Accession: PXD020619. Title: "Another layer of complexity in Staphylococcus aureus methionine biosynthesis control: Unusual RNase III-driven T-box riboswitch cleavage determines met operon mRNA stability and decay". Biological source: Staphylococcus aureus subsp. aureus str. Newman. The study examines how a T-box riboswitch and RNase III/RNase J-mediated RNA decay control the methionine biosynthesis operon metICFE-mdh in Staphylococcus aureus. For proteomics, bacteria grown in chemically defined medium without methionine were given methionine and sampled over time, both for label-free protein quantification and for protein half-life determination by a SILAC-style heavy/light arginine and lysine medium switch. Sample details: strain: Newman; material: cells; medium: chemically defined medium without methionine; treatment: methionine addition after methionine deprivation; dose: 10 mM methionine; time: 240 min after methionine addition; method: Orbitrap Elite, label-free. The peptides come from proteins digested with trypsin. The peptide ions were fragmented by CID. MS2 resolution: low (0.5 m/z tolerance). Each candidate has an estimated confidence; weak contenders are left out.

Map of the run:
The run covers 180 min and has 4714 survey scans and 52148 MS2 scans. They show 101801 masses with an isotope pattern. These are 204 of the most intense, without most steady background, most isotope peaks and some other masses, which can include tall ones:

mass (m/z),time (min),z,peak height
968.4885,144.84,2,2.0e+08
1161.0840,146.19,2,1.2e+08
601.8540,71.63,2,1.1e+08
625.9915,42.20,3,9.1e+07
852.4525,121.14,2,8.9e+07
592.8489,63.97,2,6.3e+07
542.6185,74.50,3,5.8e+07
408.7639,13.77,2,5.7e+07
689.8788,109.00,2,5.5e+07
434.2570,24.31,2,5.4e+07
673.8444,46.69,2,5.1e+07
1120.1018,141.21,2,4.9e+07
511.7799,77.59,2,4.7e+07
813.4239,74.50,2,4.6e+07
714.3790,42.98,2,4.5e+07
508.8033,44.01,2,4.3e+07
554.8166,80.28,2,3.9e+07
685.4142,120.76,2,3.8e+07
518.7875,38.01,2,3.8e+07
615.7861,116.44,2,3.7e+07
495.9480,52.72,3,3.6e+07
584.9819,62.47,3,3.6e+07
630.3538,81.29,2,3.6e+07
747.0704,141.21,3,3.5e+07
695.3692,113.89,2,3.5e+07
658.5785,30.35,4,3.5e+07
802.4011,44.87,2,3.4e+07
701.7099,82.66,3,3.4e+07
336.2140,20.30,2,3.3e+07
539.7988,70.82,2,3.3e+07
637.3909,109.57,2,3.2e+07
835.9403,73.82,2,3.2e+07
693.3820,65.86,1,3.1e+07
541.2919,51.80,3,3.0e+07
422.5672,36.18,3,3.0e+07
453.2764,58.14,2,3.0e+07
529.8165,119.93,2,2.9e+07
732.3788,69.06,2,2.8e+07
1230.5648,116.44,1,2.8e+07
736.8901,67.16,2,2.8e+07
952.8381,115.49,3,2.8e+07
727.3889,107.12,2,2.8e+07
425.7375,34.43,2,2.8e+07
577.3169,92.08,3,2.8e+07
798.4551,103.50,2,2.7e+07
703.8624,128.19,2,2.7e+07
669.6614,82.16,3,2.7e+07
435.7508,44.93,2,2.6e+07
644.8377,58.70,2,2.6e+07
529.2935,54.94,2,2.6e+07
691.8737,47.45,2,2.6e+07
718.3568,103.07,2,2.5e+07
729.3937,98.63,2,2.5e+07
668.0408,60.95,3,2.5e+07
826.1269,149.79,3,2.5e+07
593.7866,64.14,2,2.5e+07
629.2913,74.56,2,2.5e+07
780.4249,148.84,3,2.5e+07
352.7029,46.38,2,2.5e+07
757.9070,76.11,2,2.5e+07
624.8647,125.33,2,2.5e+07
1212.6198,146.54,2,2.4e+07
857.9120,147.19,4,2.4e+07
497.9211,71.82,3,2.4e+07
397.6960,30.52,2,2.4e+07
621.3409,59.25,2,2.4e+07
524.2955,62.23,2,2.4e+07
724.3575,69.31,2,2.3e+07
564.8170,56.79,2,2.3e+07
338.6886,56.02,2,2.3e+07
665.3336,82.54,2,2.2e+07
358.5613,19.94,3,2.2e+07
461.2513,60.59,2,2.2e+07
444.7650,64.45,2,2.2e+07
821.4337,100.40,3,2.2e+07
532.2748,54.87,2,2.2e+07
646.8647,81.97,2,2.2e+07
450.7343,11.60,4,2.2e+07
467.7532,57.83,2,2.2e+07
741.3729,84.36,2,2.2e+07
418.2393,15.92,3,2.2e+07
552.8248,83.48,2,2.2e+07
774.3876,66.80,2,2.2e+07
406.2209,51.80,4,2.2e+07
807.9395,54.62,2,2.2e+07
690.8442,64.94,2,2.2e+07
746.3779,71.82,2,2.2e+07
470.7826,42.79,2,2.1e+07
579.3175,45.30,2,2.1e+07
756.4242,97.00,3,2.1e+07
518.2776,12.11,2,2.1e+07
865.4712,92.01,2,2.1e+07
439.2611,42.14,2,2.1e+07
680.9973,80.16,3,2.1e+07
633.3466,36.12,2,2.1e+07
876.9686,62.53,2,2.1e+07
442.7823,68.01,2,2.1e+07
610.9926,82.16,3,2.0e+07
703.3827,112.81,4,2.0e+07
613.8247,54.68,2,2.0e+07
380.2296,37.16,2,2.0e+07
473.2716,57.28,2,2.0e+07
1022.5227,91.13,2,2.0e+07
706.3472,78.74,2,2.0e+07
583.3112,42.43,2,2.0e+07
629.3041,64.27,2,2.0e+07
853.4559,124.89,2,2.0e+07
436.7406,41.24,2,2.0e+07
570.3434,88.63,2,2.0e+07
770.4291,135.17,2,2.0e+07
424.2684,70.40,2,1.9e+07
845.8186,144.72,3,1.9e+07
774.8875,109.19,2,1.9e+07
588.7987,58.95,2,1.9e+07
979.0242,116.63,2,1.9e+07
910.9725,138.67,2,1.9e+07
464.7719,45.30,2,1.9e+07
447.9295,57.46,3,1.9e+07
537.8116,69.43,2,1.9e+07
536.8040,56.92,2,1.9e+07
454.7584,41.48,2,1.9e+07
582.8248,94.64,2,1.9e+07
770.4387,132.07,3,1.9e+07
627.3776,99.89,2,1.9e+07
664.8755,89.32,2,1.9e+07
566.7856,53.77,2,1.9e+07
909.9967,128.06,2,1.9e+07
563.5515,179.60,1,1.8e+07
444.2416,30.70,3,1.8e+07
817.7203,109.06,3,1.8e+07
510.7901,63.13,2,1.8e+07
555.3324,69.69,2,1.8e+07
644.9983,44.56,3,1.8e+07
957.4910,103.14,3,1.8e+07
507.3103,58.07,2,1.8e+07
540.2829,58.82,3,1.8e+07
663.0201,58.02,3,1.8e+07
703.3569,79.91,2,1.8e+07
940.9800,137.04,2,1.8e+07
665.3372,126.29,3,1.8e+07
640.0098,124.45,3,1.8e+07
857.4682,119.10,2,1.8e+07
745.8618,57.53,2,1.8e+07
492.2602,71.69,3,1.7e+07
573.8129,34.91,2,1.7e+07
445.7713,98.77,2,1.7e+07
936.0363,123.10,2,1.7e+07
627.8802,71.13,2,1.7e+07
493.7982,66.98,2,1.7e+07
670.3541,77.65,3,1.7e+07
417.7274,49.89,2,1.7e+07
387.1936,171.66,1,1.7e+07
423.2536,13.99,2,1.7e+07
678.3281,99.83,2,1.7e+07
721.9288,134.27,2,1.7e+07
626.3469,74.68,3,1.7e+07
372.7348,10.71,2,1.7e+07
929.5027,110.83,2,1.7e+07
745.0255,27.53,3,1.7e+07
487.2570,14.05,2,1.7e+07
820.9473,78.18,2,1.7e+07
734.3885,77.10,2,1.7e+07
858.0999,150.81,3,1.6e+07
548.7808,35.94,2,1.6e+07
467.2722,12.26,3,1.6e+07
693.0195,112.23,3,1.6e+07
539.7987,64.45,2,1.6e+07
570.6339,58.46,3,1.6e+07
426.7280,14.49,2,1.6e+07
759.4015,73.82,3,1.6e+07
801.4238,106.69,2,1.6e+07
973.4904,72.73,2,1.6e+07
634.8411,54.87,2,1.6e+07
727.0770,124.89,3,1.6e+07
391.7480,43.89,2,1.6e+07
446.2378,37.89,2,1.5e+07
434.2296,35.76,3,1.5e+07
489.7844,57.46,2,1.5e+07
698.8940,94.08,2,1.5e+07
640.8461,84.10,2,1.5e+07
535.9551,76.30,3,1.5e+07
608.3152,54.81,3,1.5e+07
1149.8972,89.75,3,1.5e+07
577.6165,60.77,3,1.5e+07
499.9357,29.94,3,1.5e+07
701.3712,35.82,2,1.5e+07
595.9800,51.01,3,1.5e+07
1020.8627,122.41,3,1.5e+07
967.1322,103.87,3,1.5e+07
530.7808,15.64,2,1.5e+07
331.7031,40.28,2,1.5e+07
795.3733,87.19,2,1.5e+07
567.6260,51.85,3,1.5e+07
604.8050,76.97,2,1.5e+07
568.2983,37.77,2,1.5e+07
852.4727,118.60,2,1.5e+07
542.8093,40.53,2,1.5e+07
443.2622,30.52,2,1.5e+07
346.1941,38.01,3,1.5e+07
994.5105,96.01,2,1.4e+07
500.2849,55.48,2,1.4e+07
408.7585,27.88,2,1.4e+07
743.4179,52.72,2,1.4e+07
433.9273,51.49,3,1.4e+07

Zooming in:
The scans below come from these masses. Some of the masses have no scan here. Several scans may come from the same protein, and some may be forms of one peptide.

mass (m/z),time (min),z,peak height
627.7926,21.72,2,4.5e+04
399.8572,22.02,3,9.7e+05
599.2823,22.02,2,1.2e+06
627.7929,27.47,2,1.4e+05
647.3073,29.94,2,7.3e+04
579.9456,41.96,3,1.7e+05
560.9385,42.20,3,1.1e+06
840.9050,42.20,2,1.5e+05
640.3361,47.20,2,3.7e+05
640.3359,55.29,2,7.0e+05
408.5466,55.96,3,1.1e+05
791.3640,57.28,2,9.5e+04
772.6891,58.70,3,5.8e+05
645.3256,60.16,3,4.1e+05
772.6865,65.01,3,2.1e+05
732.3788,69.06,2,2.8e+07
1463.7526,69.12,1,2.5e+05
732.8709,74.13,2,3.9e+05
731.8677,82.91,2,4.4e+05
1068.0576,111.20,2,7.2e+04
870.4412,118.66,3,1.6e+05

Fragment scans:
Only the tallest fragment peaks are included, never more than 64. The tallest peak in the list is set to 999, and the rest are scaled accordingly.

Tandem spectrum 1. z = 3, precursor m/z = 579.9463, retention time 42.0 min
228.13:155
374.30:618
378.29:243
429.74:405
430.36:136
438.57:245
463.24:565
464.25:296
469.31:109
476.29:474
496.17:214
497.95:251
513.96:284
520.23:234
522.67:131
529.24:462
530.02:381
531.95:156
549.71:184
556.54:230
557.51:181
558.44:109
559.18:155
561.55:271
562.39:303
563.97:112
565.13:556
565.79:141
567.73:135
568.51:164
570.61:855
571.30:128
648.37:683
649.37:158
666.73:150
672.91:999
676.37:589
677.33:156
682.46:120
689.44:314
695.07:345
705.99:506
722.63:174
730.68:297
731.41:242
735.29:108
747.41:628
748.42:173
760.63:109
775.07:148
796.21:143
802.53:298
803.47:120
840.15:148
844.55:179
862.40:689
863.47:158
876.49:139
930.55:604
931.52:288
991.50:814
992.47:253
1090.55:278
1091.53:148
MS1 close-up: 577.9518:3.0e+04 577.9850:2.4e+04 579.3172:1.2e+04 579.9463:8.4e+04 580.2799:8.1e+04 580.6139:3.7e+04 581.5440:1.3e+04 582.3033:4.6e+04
Peak annotations: 463.24 -> y4, 648.37 -> y5 +K[Carbamidomethyl], 876.49 -> y7 +EV, 991.50 -> y8 +D, 531.95 -> y9(2+) +A, 529.24 -> b4, 676.37 -> b5 +F, 862.40 -> b7 +AD, 1090.55 -> b9 +EV, 374.30 -> b6(2+) or y6(2+), 496.17 -> b8(2+) or y8(2+), 747.41 -> y6 or b6, 649.37 -> y5 13C, 677.33 -> b5 13C, 863.47 -> b7 13C, 992.47 -> y8 13C, 1091.53 -> b9 13C
Best match: REENFADEVK[Carbamidomethyl]GQMK, 0.65; REENFADEVKGQM[Carbamidomethyl]K, 0.10; something else, 0.25
The doubt is over which residue is modified.
Protein: Elongation factor Ts (tsf, P64054), if the peptide is right

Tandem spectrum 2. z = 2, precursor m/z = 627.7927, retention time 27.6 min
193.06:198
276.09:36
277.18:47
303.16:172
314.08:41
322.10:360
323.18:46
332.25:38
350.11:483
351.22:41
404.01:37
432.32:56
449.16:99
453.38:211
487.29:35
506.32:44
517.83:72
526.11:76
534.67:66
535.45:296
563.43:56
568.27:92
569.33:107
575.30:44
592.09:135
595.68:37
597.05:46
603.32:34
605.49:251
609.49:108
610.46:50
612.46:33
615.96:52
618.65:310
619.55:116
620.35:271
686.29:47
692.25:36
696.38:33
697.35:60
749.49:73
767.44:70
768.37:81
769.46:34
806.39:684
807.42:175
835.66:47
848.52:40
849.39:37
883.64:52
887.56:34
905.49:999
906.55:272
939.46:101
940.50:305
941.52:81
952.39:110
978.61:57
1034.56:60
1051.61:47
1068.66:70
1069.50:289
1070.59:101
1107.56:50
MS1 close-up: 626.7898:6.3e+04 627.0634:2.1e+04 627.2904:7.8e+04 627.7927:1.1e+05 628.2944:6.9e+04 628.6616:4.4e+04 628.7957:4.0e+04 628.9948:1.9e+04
Peak annotations: 303.16 -> y2 +KR, 432.32 -> y3 +E, 563.43 -> y4 +M, 620.35 -> y5 +G, 749.49 -> y6 +E, 806.39 -> y7 +G, 905.49 -> y8 +V, 453.38 -> y8(2+), 1034.56 -> y9 +E, 517.83 -> y9(2+), 350.11 -> b2 +[Carbamidomethyl]-YE, 449.16 -> b3 +V, 506.32 -> b4 +G, 692.25 -> b6 +EG, 952.39 -> b8 +ME, 603.32 -> y5-NH3, 332.25 -> b2-H2O, 193.06 -> a1, 322.10 -> a2, 618.65 -> parent-H2O(2+), 351.22 -> b2 13C, 807.42 -> y7 13C, 906.55 -> y8 13C
Best match: [Carbamidomethyl]-YEVGEGMEKR, 0.85; something else, 0.15
Protein: Elongation factor Ts (tsf, P64054)

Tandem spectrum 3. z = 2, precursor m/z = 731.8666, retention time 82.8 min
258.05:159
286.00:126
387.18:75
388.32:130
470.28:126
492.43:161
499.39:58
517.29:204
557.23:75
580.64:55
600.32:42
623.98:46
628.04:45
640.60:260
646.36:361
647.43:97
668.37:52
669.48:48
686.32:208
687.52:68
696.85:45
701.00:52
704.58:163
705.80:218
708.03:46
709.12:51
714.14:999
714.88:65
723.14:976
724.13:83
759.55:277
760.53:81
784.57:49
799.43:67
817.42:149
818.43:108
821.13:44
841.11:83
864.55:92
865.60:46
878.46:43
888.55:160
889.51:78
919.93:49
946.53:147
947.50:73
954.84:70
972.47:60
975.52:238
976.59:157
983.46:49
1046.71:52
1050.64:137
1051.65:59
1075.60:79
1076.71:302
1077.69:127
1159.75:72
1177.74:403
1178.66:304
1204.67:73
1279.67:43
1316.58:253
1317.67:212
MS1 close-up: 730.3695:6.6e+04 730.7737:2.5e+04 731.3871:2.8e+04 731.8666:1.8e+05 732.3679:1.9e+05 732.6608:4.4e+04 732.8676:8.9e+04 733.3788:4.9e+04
Peak annotations: 388.32 -> y3 +QIK, 517.29 -> y4 +E, 646.36 -> y5 +E, 759.55 -> y6 +I, 888.55 -> y7 +E, 975.52 -> y8 +S, 1076.71 -> y9 +T, 1177.74 -> y10 +T, 286.00 -> b2 +[Carbamidomethyl]-DL, 387.18 -> b3 +T, 704.58 -> b6 +TSE, 817.42 -> b7 +I, 946.53 -> b8 +E, 1075.60 -> b9 +E, 1316.58 -> b11 +QI, 499.39 -> y4-H2O, 1159.75 -> y10-H2O, 470.28 -> b4-H2O, 557.23 -> b5-H2O, 686.32 -> b6-H2O, 799.43 -> b7-H2O, 258.05 -> a2, 723.14 -> parent-H2O(2+), 647.43 -> y5 13C, 687.52 -> b6-H2O 13C, 760.53 -> y6 13C, 889.51 -> y7 13C, 947.50 -> b8 13C, 976.59 -> y8 13C, 1077.69 -> y9 13C, 1178.66 -> y10 13C, 1317.67 -> b11 13C
Best match: [Carbamidomethyl]-DLTTSEIEEQIK, 0.65; D[Carbamidomethyl]LTTSEIEEQIK, 0.05; something else, 0.30
The doubt is over which residue is modified.
Protein: Large ribosomal subunit protein uL29 (rpmC, P66172), if the peptide is right

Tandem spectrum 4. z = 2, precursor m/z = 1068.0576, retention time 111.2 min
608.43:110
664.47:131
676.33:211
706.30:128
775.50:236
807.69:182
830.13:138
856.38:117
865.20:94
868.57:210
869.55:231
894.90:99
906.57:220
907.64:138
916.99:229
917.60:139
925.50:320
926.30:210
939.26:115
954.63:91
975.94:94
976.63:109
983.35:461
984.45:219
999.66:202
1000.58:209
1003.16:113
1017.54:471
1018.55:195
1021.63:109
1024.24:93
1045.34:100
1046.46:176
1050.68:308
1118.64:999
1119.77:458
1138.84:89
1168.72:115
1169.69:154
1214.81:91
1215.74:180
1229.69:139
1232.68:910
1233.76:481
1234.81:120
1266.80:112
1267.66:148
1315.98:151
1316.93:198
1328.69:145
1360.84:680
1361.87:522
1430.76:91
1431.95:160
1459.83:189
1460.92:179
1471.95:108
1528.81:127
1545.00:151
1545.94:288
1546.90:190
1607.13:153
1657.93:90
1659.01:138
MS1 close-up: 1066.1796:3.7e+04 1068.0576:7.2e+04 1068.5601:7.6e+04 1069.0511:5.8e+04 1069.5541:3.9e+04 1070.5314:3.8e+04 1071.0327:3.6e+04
Peak annotations: 706.30 -> y6, 906.57 -> y8 +VT, 1021.63 -> y9 +D, 1118.64 -> y10 +P, 1232.68 -> y11 +N, 1360.84 -> y12 +K, 1459.83 -> y13 +V, 925.50 -> y16(2+) +QDF, 983.35 -> y17(2+) +D, 676.33 -> b6, 775.50 -> b7 +V, 1017.54 -> b9 +KN, 1229.69 -> b11 +PD, 1328.69 -> b12 +V, 1528.81 -> b14 +TV, 1657.93 -> b15 +E, 1000.58 -> b9-NH3, 907.64 -> y8 13C, 1018.55 -> b9 13C, 1119.77 -> y10 13C, 1233.76 -> y11 13C, 1361.87 -> y12 13C, 1460.92 -> y13 13C
Best match: AVDQDFVKNPDVTVEAFLK, 0.99
Protein: Elongation factor Ts (tsf, P64054)

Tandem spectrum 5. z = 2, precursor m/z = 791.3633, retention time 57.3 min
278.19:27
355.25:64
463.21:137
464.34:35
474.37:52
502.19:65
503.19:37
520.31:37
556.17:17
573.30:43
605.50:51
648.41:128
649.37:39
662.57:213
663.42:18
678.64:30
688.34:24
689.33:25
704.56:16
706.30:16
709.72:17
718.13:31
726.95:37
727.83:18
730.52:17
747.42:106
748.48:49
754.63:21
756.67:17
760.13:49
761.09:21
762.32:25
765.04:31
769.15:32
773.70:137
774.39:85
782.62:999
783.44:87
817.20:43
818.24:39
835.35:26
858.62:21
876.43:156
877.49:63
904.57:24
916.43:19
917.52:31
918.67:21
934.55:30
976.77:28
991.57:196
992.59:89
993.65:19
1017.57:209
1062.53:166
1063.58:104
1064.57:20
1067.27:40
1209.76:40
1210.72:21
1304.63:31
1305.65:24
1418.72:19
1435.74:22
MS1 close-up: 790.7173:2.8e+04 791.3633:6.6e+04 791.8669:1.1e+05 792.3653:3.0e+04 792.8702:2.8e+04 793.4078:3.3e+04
Peak annotations: none
Best match: none found

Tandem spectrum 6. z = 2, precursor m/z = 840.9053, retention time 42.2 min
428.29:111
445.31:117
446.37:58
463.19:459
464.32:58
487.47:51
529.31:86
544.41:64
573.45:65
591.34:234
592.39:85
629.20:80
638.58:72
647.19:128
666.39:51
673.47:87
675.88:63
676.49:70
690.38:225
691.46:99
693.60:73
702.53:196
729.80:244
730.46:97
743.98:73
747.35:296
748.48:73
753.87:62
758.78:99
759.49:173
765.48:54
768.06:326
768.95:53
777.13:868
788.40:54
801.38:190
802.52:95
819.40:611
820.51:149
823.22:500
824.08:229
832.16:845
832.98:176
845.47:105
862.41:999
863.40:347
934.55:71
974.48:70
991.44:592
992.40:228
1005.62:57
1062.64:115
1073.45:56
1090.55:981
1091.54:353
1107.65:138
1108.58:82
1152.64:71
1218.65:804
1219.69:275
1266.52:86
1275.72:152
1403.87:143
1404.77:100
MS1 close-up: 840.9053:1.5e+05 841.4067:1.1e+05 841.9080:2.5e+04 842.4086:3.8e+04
Peak annotations: 463.19 -> y4, 591.34 -> y5 +K, 690.38 -> y6 +V, 819.40 -> y7 +E, 934.55 -> y8 +D, 1005.62 -> y9 +A, 1152.64 -> y10 +F, 1266.52 -> y11 +N, 529.31 -> b4, 676.49 -> b5 +F, 747.35 -> b6 +A, 862.41 -> b7 +D, 991.44 -> b8 +E, 1090.55 -> b9 +V, 1218.65 -> b10 +K, 1275.72 -> b11 +G, 702.53 -> b12(2+) +Q, 768.06 -> b13(2+) +M, 445.31 -> y4-H2O, 573.45 -> y5-H2O, 673.47 -> y6-NH3, 801.38 -> y7-H2O, 753.87 -> y13-H2O(2+), 730.46 -> b6-NH3, 974.48 -> b8-NH3, 1073.45 -> b9-NH3, 832.16 -> parent-H2O(2+), 464.32 -> y4 13C, 592.39 -> y5 13C, 691.46 -> y6 13C, 748.48 -> b6 13C, 802.52 -> y7-H2O 13C, 820.51 -> y7 13C, 863.40 -> b7 13C, 992.40 -> b8 13C, 1091.54 -> b9 13C, 1219.69 -> b10 13C
Best match: REENFADEVKGQMK, 0.99
Protein: Elongation factor Ts (tsf, P64054)

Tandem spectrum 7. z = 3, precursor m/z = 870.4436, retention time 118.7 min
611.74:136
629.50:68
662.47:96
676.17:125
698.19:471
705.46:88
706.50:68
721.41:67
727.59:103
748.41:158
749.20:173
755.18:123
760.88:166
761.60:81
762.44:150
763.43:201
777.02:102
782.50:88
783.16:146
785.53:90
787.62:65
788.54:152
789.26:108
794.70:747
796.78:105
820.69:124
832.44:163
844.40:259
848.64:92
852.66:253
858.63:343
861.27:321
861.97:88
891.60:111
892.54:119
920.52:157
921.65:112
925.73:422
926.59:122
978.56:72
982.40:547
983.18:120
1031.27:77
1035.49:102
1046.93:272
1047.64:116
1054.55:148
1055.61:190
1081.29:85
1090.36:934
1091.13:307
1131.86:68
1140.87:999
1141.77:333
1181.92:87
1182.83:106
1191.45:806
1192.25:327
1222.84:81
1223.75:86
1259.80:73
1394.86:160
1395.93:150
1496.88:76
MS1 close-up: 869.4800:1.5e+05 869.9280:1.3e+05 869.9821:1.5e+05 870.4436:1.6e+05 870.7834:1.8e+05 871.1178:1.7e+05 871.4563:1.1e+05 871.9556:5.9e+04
Peak annotations: 662.47 -> y5, 920.52 -> y7 +EE, 1222.84 -> y10 +SSK, 676.17 -> y11(2+) +K, 796.78 -> y13(2+) +QI, 861.27 -> y14(2+) +E, 925.73 -> y15(2+) +E, 982.40 -> y16(2+) +I, 1046.93 -> y17(2+) +E, 698.19 -> y17(3+), 1090.36 -> y18(2+) +S, 1140.87 -> y19(2+) +T, 760.88 -> y19(3+), 1191.45 -> y20(2+) +T, 794.70 -> y20(3+), 832.44 -> y21(3+) +L, 1259.80 -> b11, 1031.27 -> b18(2+), 787.62 -> y13-H2O(2+), 1131.86 -> y19-H2O(2+), 921.65 -> y7 13C
Best match: DLTTSEIEEQIKSSKEELFNLR, 0.90
Protein: Large ribosomal subunit protein uL29 (rpmC, P66172)

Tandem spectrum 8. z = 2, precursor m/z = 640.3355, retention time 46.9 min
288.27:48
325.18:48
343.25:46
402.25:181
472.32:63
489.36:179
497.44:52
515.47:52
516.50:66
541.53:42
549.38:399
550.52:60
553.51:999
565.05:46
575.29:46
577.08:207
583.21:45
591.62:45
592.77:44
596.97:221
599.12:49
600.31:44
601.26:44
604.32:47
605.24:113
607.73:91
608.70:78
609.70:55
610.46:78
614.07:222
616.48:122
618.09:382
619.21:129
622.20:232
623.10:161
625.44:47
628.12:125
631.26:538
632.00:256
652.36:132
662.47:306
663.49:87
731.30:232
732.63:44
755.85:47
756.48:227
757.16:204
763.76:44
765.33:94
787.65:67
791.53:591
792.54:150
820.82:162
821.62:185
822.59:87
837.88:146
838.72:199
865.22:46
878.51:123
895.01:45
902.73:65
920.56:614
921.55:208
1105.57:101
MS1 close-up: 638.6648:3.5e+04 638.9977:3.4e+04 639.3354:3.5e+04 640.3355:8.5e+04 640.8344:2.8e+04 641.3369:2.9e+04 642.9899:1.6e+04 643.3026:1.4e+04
Peak annotations: 288.27 -> y2 +LR, 402.25 -> y3 +N, 549.38 -> y4 +F, 662.47 -> y5 +L, 791.53 -> y6 +E, 920.56 -> y7 +E, 596.97 -> y9(2+) +SK[Carbamidomethyl], 489.36 -> b4, 731.30 -> b6 +EL, 878.51 -> b7 +F, 343.25 -> b3-NH3, 472.32 -> b4-NH3, 553.51 -> y8(2+) or b9(2+), 1105.57 -> b9 or y8, 631.26 -> parent-H2O(2+), 550.52 -> y4 13C, 663.49 -> y5 13C, 792.54 -> y6 13C, 921.55 -> y7 13C
Best match: SSK[Carbamidomethyl]EELFNLR, 0.55; [Carbamidomethyl]-SSKEELFNLR, 0.20; something else, 0.25
The doubt is over which residue is modified.
Protein: Large ribosomal subunit protein uL29 (rpmC, P66172), if the peptide is right

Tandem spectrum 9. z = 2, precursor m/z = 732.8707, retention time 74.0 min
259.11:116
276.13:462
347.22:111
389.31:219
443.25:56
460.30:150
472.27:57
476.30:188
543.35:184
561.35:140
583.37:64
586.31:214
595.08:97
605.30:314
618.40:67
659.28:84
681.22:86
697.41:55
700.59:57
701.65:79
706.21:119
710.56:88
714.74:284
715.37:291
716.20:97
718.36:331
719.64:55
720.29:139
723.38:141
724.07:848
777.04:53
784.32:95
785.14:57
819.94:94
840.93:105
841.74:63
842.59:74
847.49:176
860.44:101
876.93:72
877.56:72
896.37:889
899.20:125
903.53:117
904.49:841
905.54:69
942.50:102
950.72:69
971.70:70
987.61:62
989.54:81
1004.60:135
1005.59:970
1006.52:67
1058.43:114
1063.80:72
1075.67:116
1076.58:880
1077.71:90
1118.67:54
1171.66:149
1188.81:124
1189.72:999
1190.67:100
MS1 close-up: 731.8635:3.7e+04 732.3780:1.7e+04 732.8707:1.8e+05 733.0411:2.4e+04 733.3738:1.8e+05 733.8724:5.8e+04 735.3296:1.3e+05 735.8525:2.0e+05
Peak annotations: 347.22 -> y3 +TAR, 476.30 -> y4 +E, 605.30 -> y5 +E, 718.36 -> y6 +L, 847.49 -> y7 +Q[Deamidated], 904.49 -> y8 +G, 1005.59 -> y9 +T, 1076.58 -> y10 +A, 1189.72 -> y11 +L, 276.13 -> b2 +FQ, 389.31 -> b3 +L, 460.30 -> b4 +A, 561.35 -> b5 +T, 618.40 -> b6 +G, 860.44 -> b8 +Q[Deamidated]L, 989.54 -> b9 +E, 1118.67 -> b10 +E, 987.61 -> y9-H2O, 1171.66 -> y11-H2O, 259.11 -> b2-NH3, 443.25 -> b4-NH3, 543.35 -> b5-H2O, 842.59 -> b8-H2O, 724.07 -> parent-H2O(2+), 905.54 -> y8 13C, 1006.52 -> y9 13C, 1077.71 -> y10 13C, 1190.67 -> y11 13C
Best match: FQLATGQ[Deamidated]LEETAR, 0.99
Protein: Large ribosomal subunit protein uL29 (rpmC, P66172)

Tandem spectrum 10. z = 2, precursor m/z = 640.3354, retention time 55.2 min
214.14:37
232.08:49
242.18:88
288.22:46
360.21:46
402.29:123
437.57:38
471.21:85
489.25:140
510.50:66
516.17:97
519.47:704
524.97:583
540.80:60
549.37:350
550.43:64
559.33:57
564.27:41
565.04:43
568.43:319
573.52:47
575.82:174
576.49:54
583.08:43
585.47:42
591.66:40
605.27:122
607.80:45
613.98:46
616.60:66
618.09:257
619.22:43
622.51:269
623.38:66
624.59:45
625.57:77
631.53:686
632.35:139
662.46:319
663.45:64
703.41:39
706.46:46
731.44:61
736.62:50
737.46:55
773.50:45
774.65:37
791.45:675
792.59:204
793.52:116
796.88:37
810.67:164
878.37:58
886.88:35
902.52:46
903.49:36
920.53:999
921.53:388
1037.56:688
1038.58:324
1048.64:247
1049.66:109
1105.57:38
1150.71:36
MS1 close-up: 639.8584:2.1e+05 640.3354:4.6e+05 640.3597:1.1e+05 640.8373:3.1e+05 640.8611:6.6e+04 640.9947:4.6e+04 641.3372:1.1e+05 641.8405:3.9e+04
Peak annotations: 288.22 -> y2 +LR, 402.29 -> y3 +N, 549.37 -> y4 +F, 662.46 -> y5 +L, 791.45 -> y6 +E, 920.53 -> y7 +E, 1048.64 -> y8 +K, 524.97 -> y8(2+), 568.43 -> y9(2+) +S, 232.08 -> b2 +[Carbamidomethyl]-SS, 360.21 -> b3 +K, 489.25 -> b4 +E, 731.44 -> b6 +EL, 878.37 -> b7 +F, 1105.57 -> b9 +NL, 773.50 -> y6-H2O, 902.52 -> y7-H2O, 214.14 -> b2-H2O, 471.21 -> b4-H2O, 703.41 -> a6, 631.53 -> parent-H2O(2+), 550.43 -> y4 13C, 663.45 -> y5 13C, 792.59 -> y6 13C, 921.53 -> y7 13C, 1049.66 -> y8 13C
Best match: [Carbamidomethyl]-SSKEELFNLR, 0.80; something else, 0.20
Protein: Large ribosomal subunit protein uL29 (rpmC, P66172), if the peptide is right

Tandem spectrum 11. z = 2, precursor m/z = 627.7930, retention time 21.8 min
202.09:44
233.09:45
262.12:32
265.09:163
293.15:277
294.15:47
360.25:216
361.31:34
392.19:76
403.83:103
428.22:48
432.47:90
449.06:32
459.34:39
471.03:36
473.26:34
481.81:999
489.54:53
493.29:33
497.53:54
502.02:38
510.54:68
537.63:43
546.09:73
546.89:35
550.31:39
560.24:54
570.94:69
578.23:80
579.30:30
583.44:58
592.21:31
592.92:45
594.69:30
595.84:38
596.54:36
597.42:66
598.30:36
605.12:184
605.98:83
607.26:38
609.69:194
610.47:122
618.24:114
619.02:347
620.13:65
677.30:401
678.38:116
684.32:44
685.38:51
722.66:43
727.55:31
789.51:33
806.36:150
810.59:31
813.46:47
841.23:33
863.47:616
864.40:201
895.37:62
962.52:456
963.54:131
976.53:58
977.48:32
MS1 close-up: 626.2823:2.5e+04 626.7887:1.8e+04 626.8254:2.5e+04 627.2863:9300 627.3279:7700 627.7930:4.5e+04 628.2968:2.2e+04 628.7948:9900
Peak annotations: 360.25 -> y2 +K[Carbamidomethyl]R, 677.30 -> y5 +GME, 806.36 -> y6 +E, 403.83 -> y6(2+), 863.47 -> y7 +G, 432.47 -> y7(2+), 962.52 -> y8 +V, 481.81 -> y8(2+), 293.15 -> b2 +YE, 392.19 -> b3 +V, 578.23 -> b5 +GE, 895.37 -> b8 +GME, 560.24 -> b5-H2O, 265.09 -> a2, 607.26 -> a6, 619.02 -> parent-H2O(2+), 361.31 -> y2 13C, 579.30 -> b5 13C, 678.38 -> y5 13C, 864.40 -> y7 13C, 963.54 -> y8 13C
Best match: YEVGEGMEK[Carbamidomethyl]R, 0.70; something else, 0.30
Protein: Elongation factor Ts (tsf, P64054), if the peptide is right

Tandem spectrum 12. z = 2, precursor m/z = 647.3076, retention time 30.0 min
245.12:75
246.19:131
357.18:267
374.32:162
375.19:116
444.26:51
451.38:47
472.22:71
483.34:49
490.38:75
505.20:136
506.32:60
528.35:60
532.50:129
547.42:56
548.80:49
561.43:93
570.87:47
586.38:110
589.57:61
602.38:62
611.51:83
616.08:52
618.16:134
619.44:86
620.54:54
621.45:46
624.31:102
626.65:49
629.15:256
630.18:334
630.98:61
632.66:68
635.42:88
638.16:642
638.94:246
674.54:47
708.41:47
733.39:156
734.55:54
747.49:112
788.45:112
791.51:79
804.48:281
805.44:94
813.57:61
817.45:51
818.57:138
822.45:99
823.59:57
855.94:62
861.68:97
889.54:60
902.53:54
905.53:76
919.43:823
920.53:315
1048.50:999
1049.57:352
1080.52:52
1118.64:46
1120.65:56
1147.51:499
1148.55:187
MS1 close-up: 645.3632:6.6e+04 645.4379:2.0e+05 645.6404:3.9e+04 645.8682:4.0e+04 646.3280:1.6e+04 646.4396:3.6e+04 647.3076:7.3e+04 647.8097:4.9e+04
Peak annotations: 246.19 -> y2 +VK, 490.38 -> y4 +DE, 561.43 -> y5 +A, 708.41 -> y6 +F, 822.45 -> y7 +N, 1080.52 -> y9 +EE, 472.22 -> b3 +[Carbamidomethyl]-REE, 586.38 -> b4 +N, 733.39 -> b5 +F, 919.43 -> b7 +AD, 1048.50 -> b8 +E, 1147.51 -> b9 +V, 357.18 -> y3-H2O, 902.53 -> b7-NH3, 444.26 -> a3, 804.48 -> b6 or y7-H2O, 638.16 -> parent-H2O(2+), 734.55 -> b5 13C, 823.59 -> y7 13C, 920.53 -> b7 13C, 1049.57 -> b8 13C, 1148.55 -> b9 13C
Best match: [Carbamidomethyl]-REENFADEVK, 0.65; something else, 0.35
Protein: Elongation factor Ts (tsf, P64054), if the peptide is right

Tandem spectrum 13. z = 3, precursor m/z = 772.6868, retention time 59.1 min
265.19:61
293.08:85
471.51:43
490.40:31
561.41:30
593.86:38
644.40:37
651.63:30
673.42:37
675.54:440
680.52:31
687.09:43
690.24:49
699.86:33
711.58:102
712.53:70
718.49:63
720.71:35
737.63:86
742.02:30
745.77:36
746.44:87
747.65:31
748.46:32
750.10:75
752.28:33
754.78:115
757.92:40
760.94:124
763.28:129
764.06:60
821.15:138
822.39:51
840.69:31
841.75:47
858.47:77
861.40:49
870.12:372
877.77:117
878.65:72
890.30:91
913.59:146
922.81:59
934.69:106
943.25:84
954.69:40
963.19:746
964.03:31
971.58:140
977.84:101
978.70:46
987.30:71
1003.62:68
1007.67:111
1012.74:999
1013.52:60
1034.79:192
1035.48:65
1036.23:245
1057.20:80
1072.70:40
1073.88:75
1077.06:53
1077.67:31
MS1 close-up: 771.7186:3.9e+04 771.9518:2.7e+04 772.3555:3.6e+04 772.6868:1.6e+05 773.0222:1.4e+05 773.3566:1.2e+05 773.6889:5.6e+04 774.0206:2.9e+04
Peak annotations: 490.40 -> y4, 711.58 -> y11(2+), 870.12 -> y14(2+) +GME, 934.69 -> y15(2+) +E, 963.19 -> y16(2+) +G, 1012.74 -> y17(2+) +V, 675.54 -> y17(3+), 293.08 -> b2 +YE, 971.58 -> b16(2+), 1036.23 -> b17(2+) +E, 265.19 -> a2
Best match: YEVGEGMEK[Carbamidomethyl]REENFADEVK, 0.35; YEVGEGMEKREE[Carbamidomethyl]NFADEVK, 0.15; YEVGEGMEKRE[Carbamidomethyl]ENFADEVK, 0.15; something else, 0.35
The doubt is over which residue is modified.
Protein: Elongation factor Ts (tsf, P64054), if the peptide is right

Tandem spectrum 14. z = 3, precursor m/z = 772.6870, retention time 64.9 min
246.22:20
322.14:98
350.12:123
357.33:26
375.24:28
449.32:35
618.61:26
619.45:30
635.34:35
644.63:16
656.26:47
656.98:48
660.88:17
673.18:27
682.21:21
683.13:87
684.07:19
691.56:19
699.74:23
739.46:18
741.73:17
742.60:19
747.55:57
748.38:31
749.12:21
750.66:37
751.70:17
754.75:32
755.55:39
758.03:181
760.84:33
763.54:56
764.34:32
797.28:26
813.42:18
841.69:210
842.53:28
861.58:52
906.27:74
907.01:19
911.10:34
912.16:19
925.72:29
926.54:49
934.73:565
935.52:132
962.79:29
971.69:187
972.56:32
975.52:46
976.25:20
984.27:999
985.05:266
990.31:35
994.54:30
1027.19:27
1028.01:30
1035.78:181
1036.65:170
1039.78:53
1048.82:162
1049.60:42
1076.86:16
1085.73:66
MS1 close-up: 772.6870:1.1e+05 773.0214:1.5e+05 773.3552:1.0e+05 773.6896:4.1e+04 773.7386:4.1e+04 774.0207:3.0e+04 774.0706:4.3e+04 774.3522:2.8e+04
Relative to scan 2, the neutral mass is about 1061.47 Da heavier. The peaks in common include that scan's b2 and b3. Shifted by that mass, divided by the ion's charge: that scan's y8(2+) to 984.27 (y17(2+) here), y9(2+) to 1048.82 (y18(2+) here).
Peak annotations: 375.24 -> y3 +EVK, 747.55 -> y12(2+), 841.69 -> y14(2+) +GM, 934.73 -> y16(2+) +GE, 984.27 -> y17(2+) +V, 1048.82 -> y18(2+) +E, 350.12 -> b2 +[Carbamidomethyl]-YE, 449.32 -> b3 +V, 635.34 -> b5 +GE, 971.69 -> b16(2+), 1035.78 -> b17(2+) +E, 322.14 -> a2, 683.13 -> y11(2+) or b11(2+)
Best match: [Carbamidomethyl]-YEVGEGMEKREENFADEVK, 0.60; YE[Carbamidomethyl]VGEGMEKREENFADEVK, 0.25; something else, 0.15
The doubt is over which residue is modified.
Protein: Elongation factor Ts (tsf, P64054)

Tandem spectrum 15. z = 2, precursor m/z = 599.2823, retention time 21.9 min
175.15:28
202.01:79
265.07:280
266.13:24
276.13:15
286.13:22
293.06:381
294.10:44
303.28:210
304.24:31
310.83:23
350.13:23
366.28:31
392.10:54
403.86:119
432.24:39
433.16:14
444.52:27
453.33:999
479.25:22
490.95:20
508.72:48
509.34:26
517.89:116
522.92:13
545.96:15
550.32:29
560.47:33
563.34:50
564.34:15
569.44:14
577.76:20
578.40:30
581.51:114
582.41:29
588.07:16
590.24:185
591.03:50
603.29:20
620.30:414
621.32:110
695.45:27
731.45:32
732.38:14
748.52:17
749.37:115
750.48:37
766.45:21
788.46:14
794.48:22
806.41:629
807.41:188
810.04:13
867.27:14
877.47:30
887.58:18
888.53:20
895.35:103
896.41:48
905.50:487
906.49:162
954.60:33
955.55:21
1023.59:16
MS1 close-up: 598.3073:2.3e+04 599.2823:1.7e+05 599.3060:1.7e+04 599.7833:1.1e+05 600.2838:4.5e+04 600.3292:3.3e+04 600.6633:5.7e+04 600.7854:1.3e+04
Relative to scan 2, this peptide measures about 57.02 Da lighter. Recurring here: scan 2's y3, y4, y5, y6, y7, y8, y8(2+) and y9(2+). Shifted by that mass: that scan's b2 to 293.06, b3 to 392.10, b8 to 895.35.
Peak annotations: 175.15 -> y1 +R, 303.28 -> y2 +K, 432.24 -> y3 +E, 563.34 -> y4 +M, 620.30 -> y5 +G, 310.83 -> y5(2+), 749.37 -> y6 +E, 806.41 -> y7 +G, 403.86 -> y7(2+), 905.50 -> y8 +V, 453.33 -> y8(2+), 517.89 -> y9(2+) +E, 293.06 -> b2 +YE, 392.10 -> b3 +V, 578.40 -> b5 +GE, 766.45 -> b7 +GM, 895.35 -> b8 +E, 286.13 -> y2-NH3, 731.45 -> y6-H2O, 877.47 -> b8-H2O, 265.07 -> a2, 550.32 -> a5, 590.24 -> parent-H2O(2+), 433.16 -> y3 13C, 564.34 -> y4 13C, 621.32 -> y5 13C, 750.48 -> y6 13C, 807.41 -> y7 13C, 896.41 -> b8 13C, 906.49 -> y8 13C
Best match: YEVGEGMEKR, 0.99
Protein: Elongation factor Ts (tsf, P64054)

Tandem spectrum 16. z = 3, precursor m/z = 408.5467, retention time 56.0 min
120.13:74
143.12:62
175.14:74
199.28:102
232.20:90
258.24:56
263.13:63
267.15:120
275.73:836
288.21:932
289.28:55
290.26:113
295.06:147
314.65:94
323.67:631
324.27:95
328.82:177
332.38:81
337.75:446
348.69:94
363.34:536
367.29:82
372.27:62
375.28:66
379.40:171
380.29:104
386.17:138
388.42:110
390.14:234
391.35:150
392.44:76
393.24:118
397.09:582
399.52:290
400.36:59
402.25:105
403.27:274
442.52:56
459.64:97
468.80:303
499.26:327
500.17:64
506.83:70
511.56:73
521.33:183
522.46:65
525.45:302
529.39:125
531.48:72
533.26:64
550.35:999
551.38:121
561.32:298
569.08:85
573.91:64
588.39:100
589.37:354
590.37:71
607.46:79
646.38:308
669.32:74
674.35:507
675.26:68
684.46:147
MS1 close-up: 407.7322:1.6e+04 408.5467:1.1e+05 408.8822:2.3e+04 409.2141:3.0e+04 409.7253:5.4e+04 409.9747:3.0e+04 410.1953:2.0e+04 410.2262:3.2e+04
Peak annotations: 288.21 -> y2 +LR, 403.27 -> y3 +N[Deamidated], 550.35 -> y4 +F, 275.73 -> y4(2+), 332.38 -> y5(2+) +L, 397.09 -> y6(2+) +E, 569.08 -> y9(2+) +SKE, 561.32 -> b5, 674.35 -> b6 +L, 337.75 -> b6(2+), 468.80 -> b8(2+) +FN[Deamidated], 328.82 -> b6-H2O(2+), 525.45 -> y8(2+) or b9(2+), 120.13 -> imm(F), 551.38 -> y4 13C, 675.26 -> b6 13C
Best match: SSKEELFN[Deamidated]LR, 0.99
Protein: Large ribosomal subunit protein uL29 (rpmC, P66172)

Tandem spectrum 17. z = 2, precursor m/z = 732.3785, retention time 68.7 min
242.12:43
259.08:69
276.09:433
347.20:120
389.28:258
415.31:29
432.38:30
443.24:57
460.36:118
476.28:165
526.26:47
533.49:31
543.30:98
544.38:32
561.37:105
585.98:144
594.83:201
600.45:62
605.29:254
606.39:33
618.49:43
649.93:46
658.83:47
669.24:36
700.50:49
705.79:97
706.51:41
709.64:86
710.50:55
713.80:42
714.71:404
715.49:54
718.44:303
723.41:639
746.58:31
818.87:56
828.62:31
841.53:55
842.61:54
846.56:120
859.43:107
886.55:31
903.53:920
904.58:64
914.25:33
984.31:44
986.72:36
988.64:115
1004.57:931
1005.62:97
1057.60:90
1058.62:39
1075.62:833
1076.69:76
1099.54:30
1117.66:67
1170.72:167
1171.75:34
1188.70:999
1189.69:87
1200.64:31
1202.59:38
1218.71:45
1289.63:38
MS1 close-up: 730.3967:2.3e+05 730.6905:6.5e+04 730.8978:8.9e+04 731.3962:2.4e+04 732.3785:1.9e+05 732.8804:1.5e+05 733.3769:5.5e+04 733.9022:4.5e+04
Compared with scan 9, the neutral mass is about 0.98 Da lighter. Recurring here: that scan's b3, b4, b5, b6, y3, y4, y5 and y6.
Peak annotations: 347.20 -> y3 +TAR, 476.28 -> y4 +E, 605.29 -> y5 +E, 718.44 -> y6 +L, 846.56 -> y7 +Q, 903.53 -> y8 +G, 1004.57 -> y9 +T, 1075.62 -> y10 +A, 1188.70 -> y11 +L, 594.83 -> y11(2+), 276.09 -> b2 +FQ, 389.28 -> b3 +L, 460.36 -> b4 +A, 561.37 -> b5 +T, 618.49 -> b6 +G, 746.58 -> b7 +Q, 859.43 -> b8 +L, 988.64 -> b9 +E, 1117.66 -> b10 +E, 1218.71 -> b11 +T, 1289.63 -> b12 +A, 700.50 -> y6-H2O, 828.62 -> y7-H2O, 886.55 -> y8-NH3, 1057.60 -> y10-H2O, 1170.72 -> y11-H2O, 585.98 -> y11-H2O(2+), 259.08 -> b2-NH3, 543.30 -> b5-H2O, 600.45 -> b6-H2O, 841.53 -> b8-H2O, 1099.54 -> b10-H2O, 1200.64 -> b11-H2O, 432.38 -> a4, 533.49 -> a5, 723.41 -> parent-H2O(2+), 606.39 -> y5 13C, 904.58 -> y8 13C, 1005.62 -> y9 13C, 1076.69 -> y10 13C, 1189.69 -> y11 13C
Best match: FQLATGQLEETAR, 0.99
Protein: Large ribosomal subunit protein uL29 (rpmC, P66172)

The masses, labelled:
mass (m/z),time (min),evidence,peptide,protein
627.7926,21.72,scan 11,YEVGEGMEK[Carbamidomethyl]R (uncertain),"tsf, if the peptide is right"
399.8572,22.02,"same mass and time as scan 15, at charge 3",YEVGEGMEKR,tsf
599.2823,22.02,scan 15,YEVGEGMEKR,tsf
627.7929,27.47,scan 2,[Carbamidomethyl]-YEVGEGMEKR,tsf
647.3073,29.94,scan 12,[Carbamidomethyl]-REENFADEVK (uncertain),"tsf, if the peptide is right"
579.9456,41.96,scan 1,REENFADEVK[Carbamidomethyl]GQMK (uncertain),"tsf, if the peptide is right"
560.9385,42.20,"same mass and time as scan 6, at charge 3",REENFADEVKGQMK,tsf
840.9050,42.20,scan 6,REENFADEVKGQMK,tsf
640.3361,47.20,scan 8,SSK[Carbamidomethyl]EELFNLR (uncertain),"rpmC, if the peptide is right"
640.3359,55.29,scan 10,[Carbamidomethyl]-SSKEELFNLR (uncertain),"rpmC, if the peptide is right"
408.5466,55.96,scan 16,SSKEELFN[Deamidated]LR,rpmC
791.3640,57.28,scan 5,unlabelled,-
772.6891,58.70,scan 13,YEVGEGMEK[Carbamidomethyl]REENFADEVK (only a guess),"tsf, if the peptide is right"
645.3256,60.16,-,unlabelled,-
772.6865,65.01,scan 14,[Carbamidomethyl]-YEVGEGMEKREENFADEVK (site uncertain),tsf
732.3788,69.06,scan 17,FQLATGQLEETAR,rpmC
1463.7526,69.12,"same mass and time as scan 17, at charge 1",FQLATGQLEETAR,rpmC
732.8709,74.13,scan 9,FQLATGQ[Deamidated]LEETAR,rpmC
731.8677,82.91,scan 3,[Carbamidomethyl]-DLTTSEIEEQIK (uncertain),"rpmC, if the peptide is right"
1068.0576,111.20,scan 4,AVDQDFVKNPDVTVEAFLK,tsf
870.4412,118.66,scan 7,DLTTSEIEEQIKSSKEELFNLR,rpmC

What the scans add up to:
- Scans 2, 4, 6, 14 and 15: 4 peptides of Elongation factor Ts (tsf, P64054). These scans cover residues 241-259 and 271-293 of its 293 residues. Scans 1, 11, 12 and 13 may belong here too.
- Scans 7, 9, 16 and 17: 3 peptides of Large ribosomal subunit protein uL29 (rpmC, P66172). These scans cover residues 8-42 of its 69 residues. Scans 3, 8 and 10 may belong here too.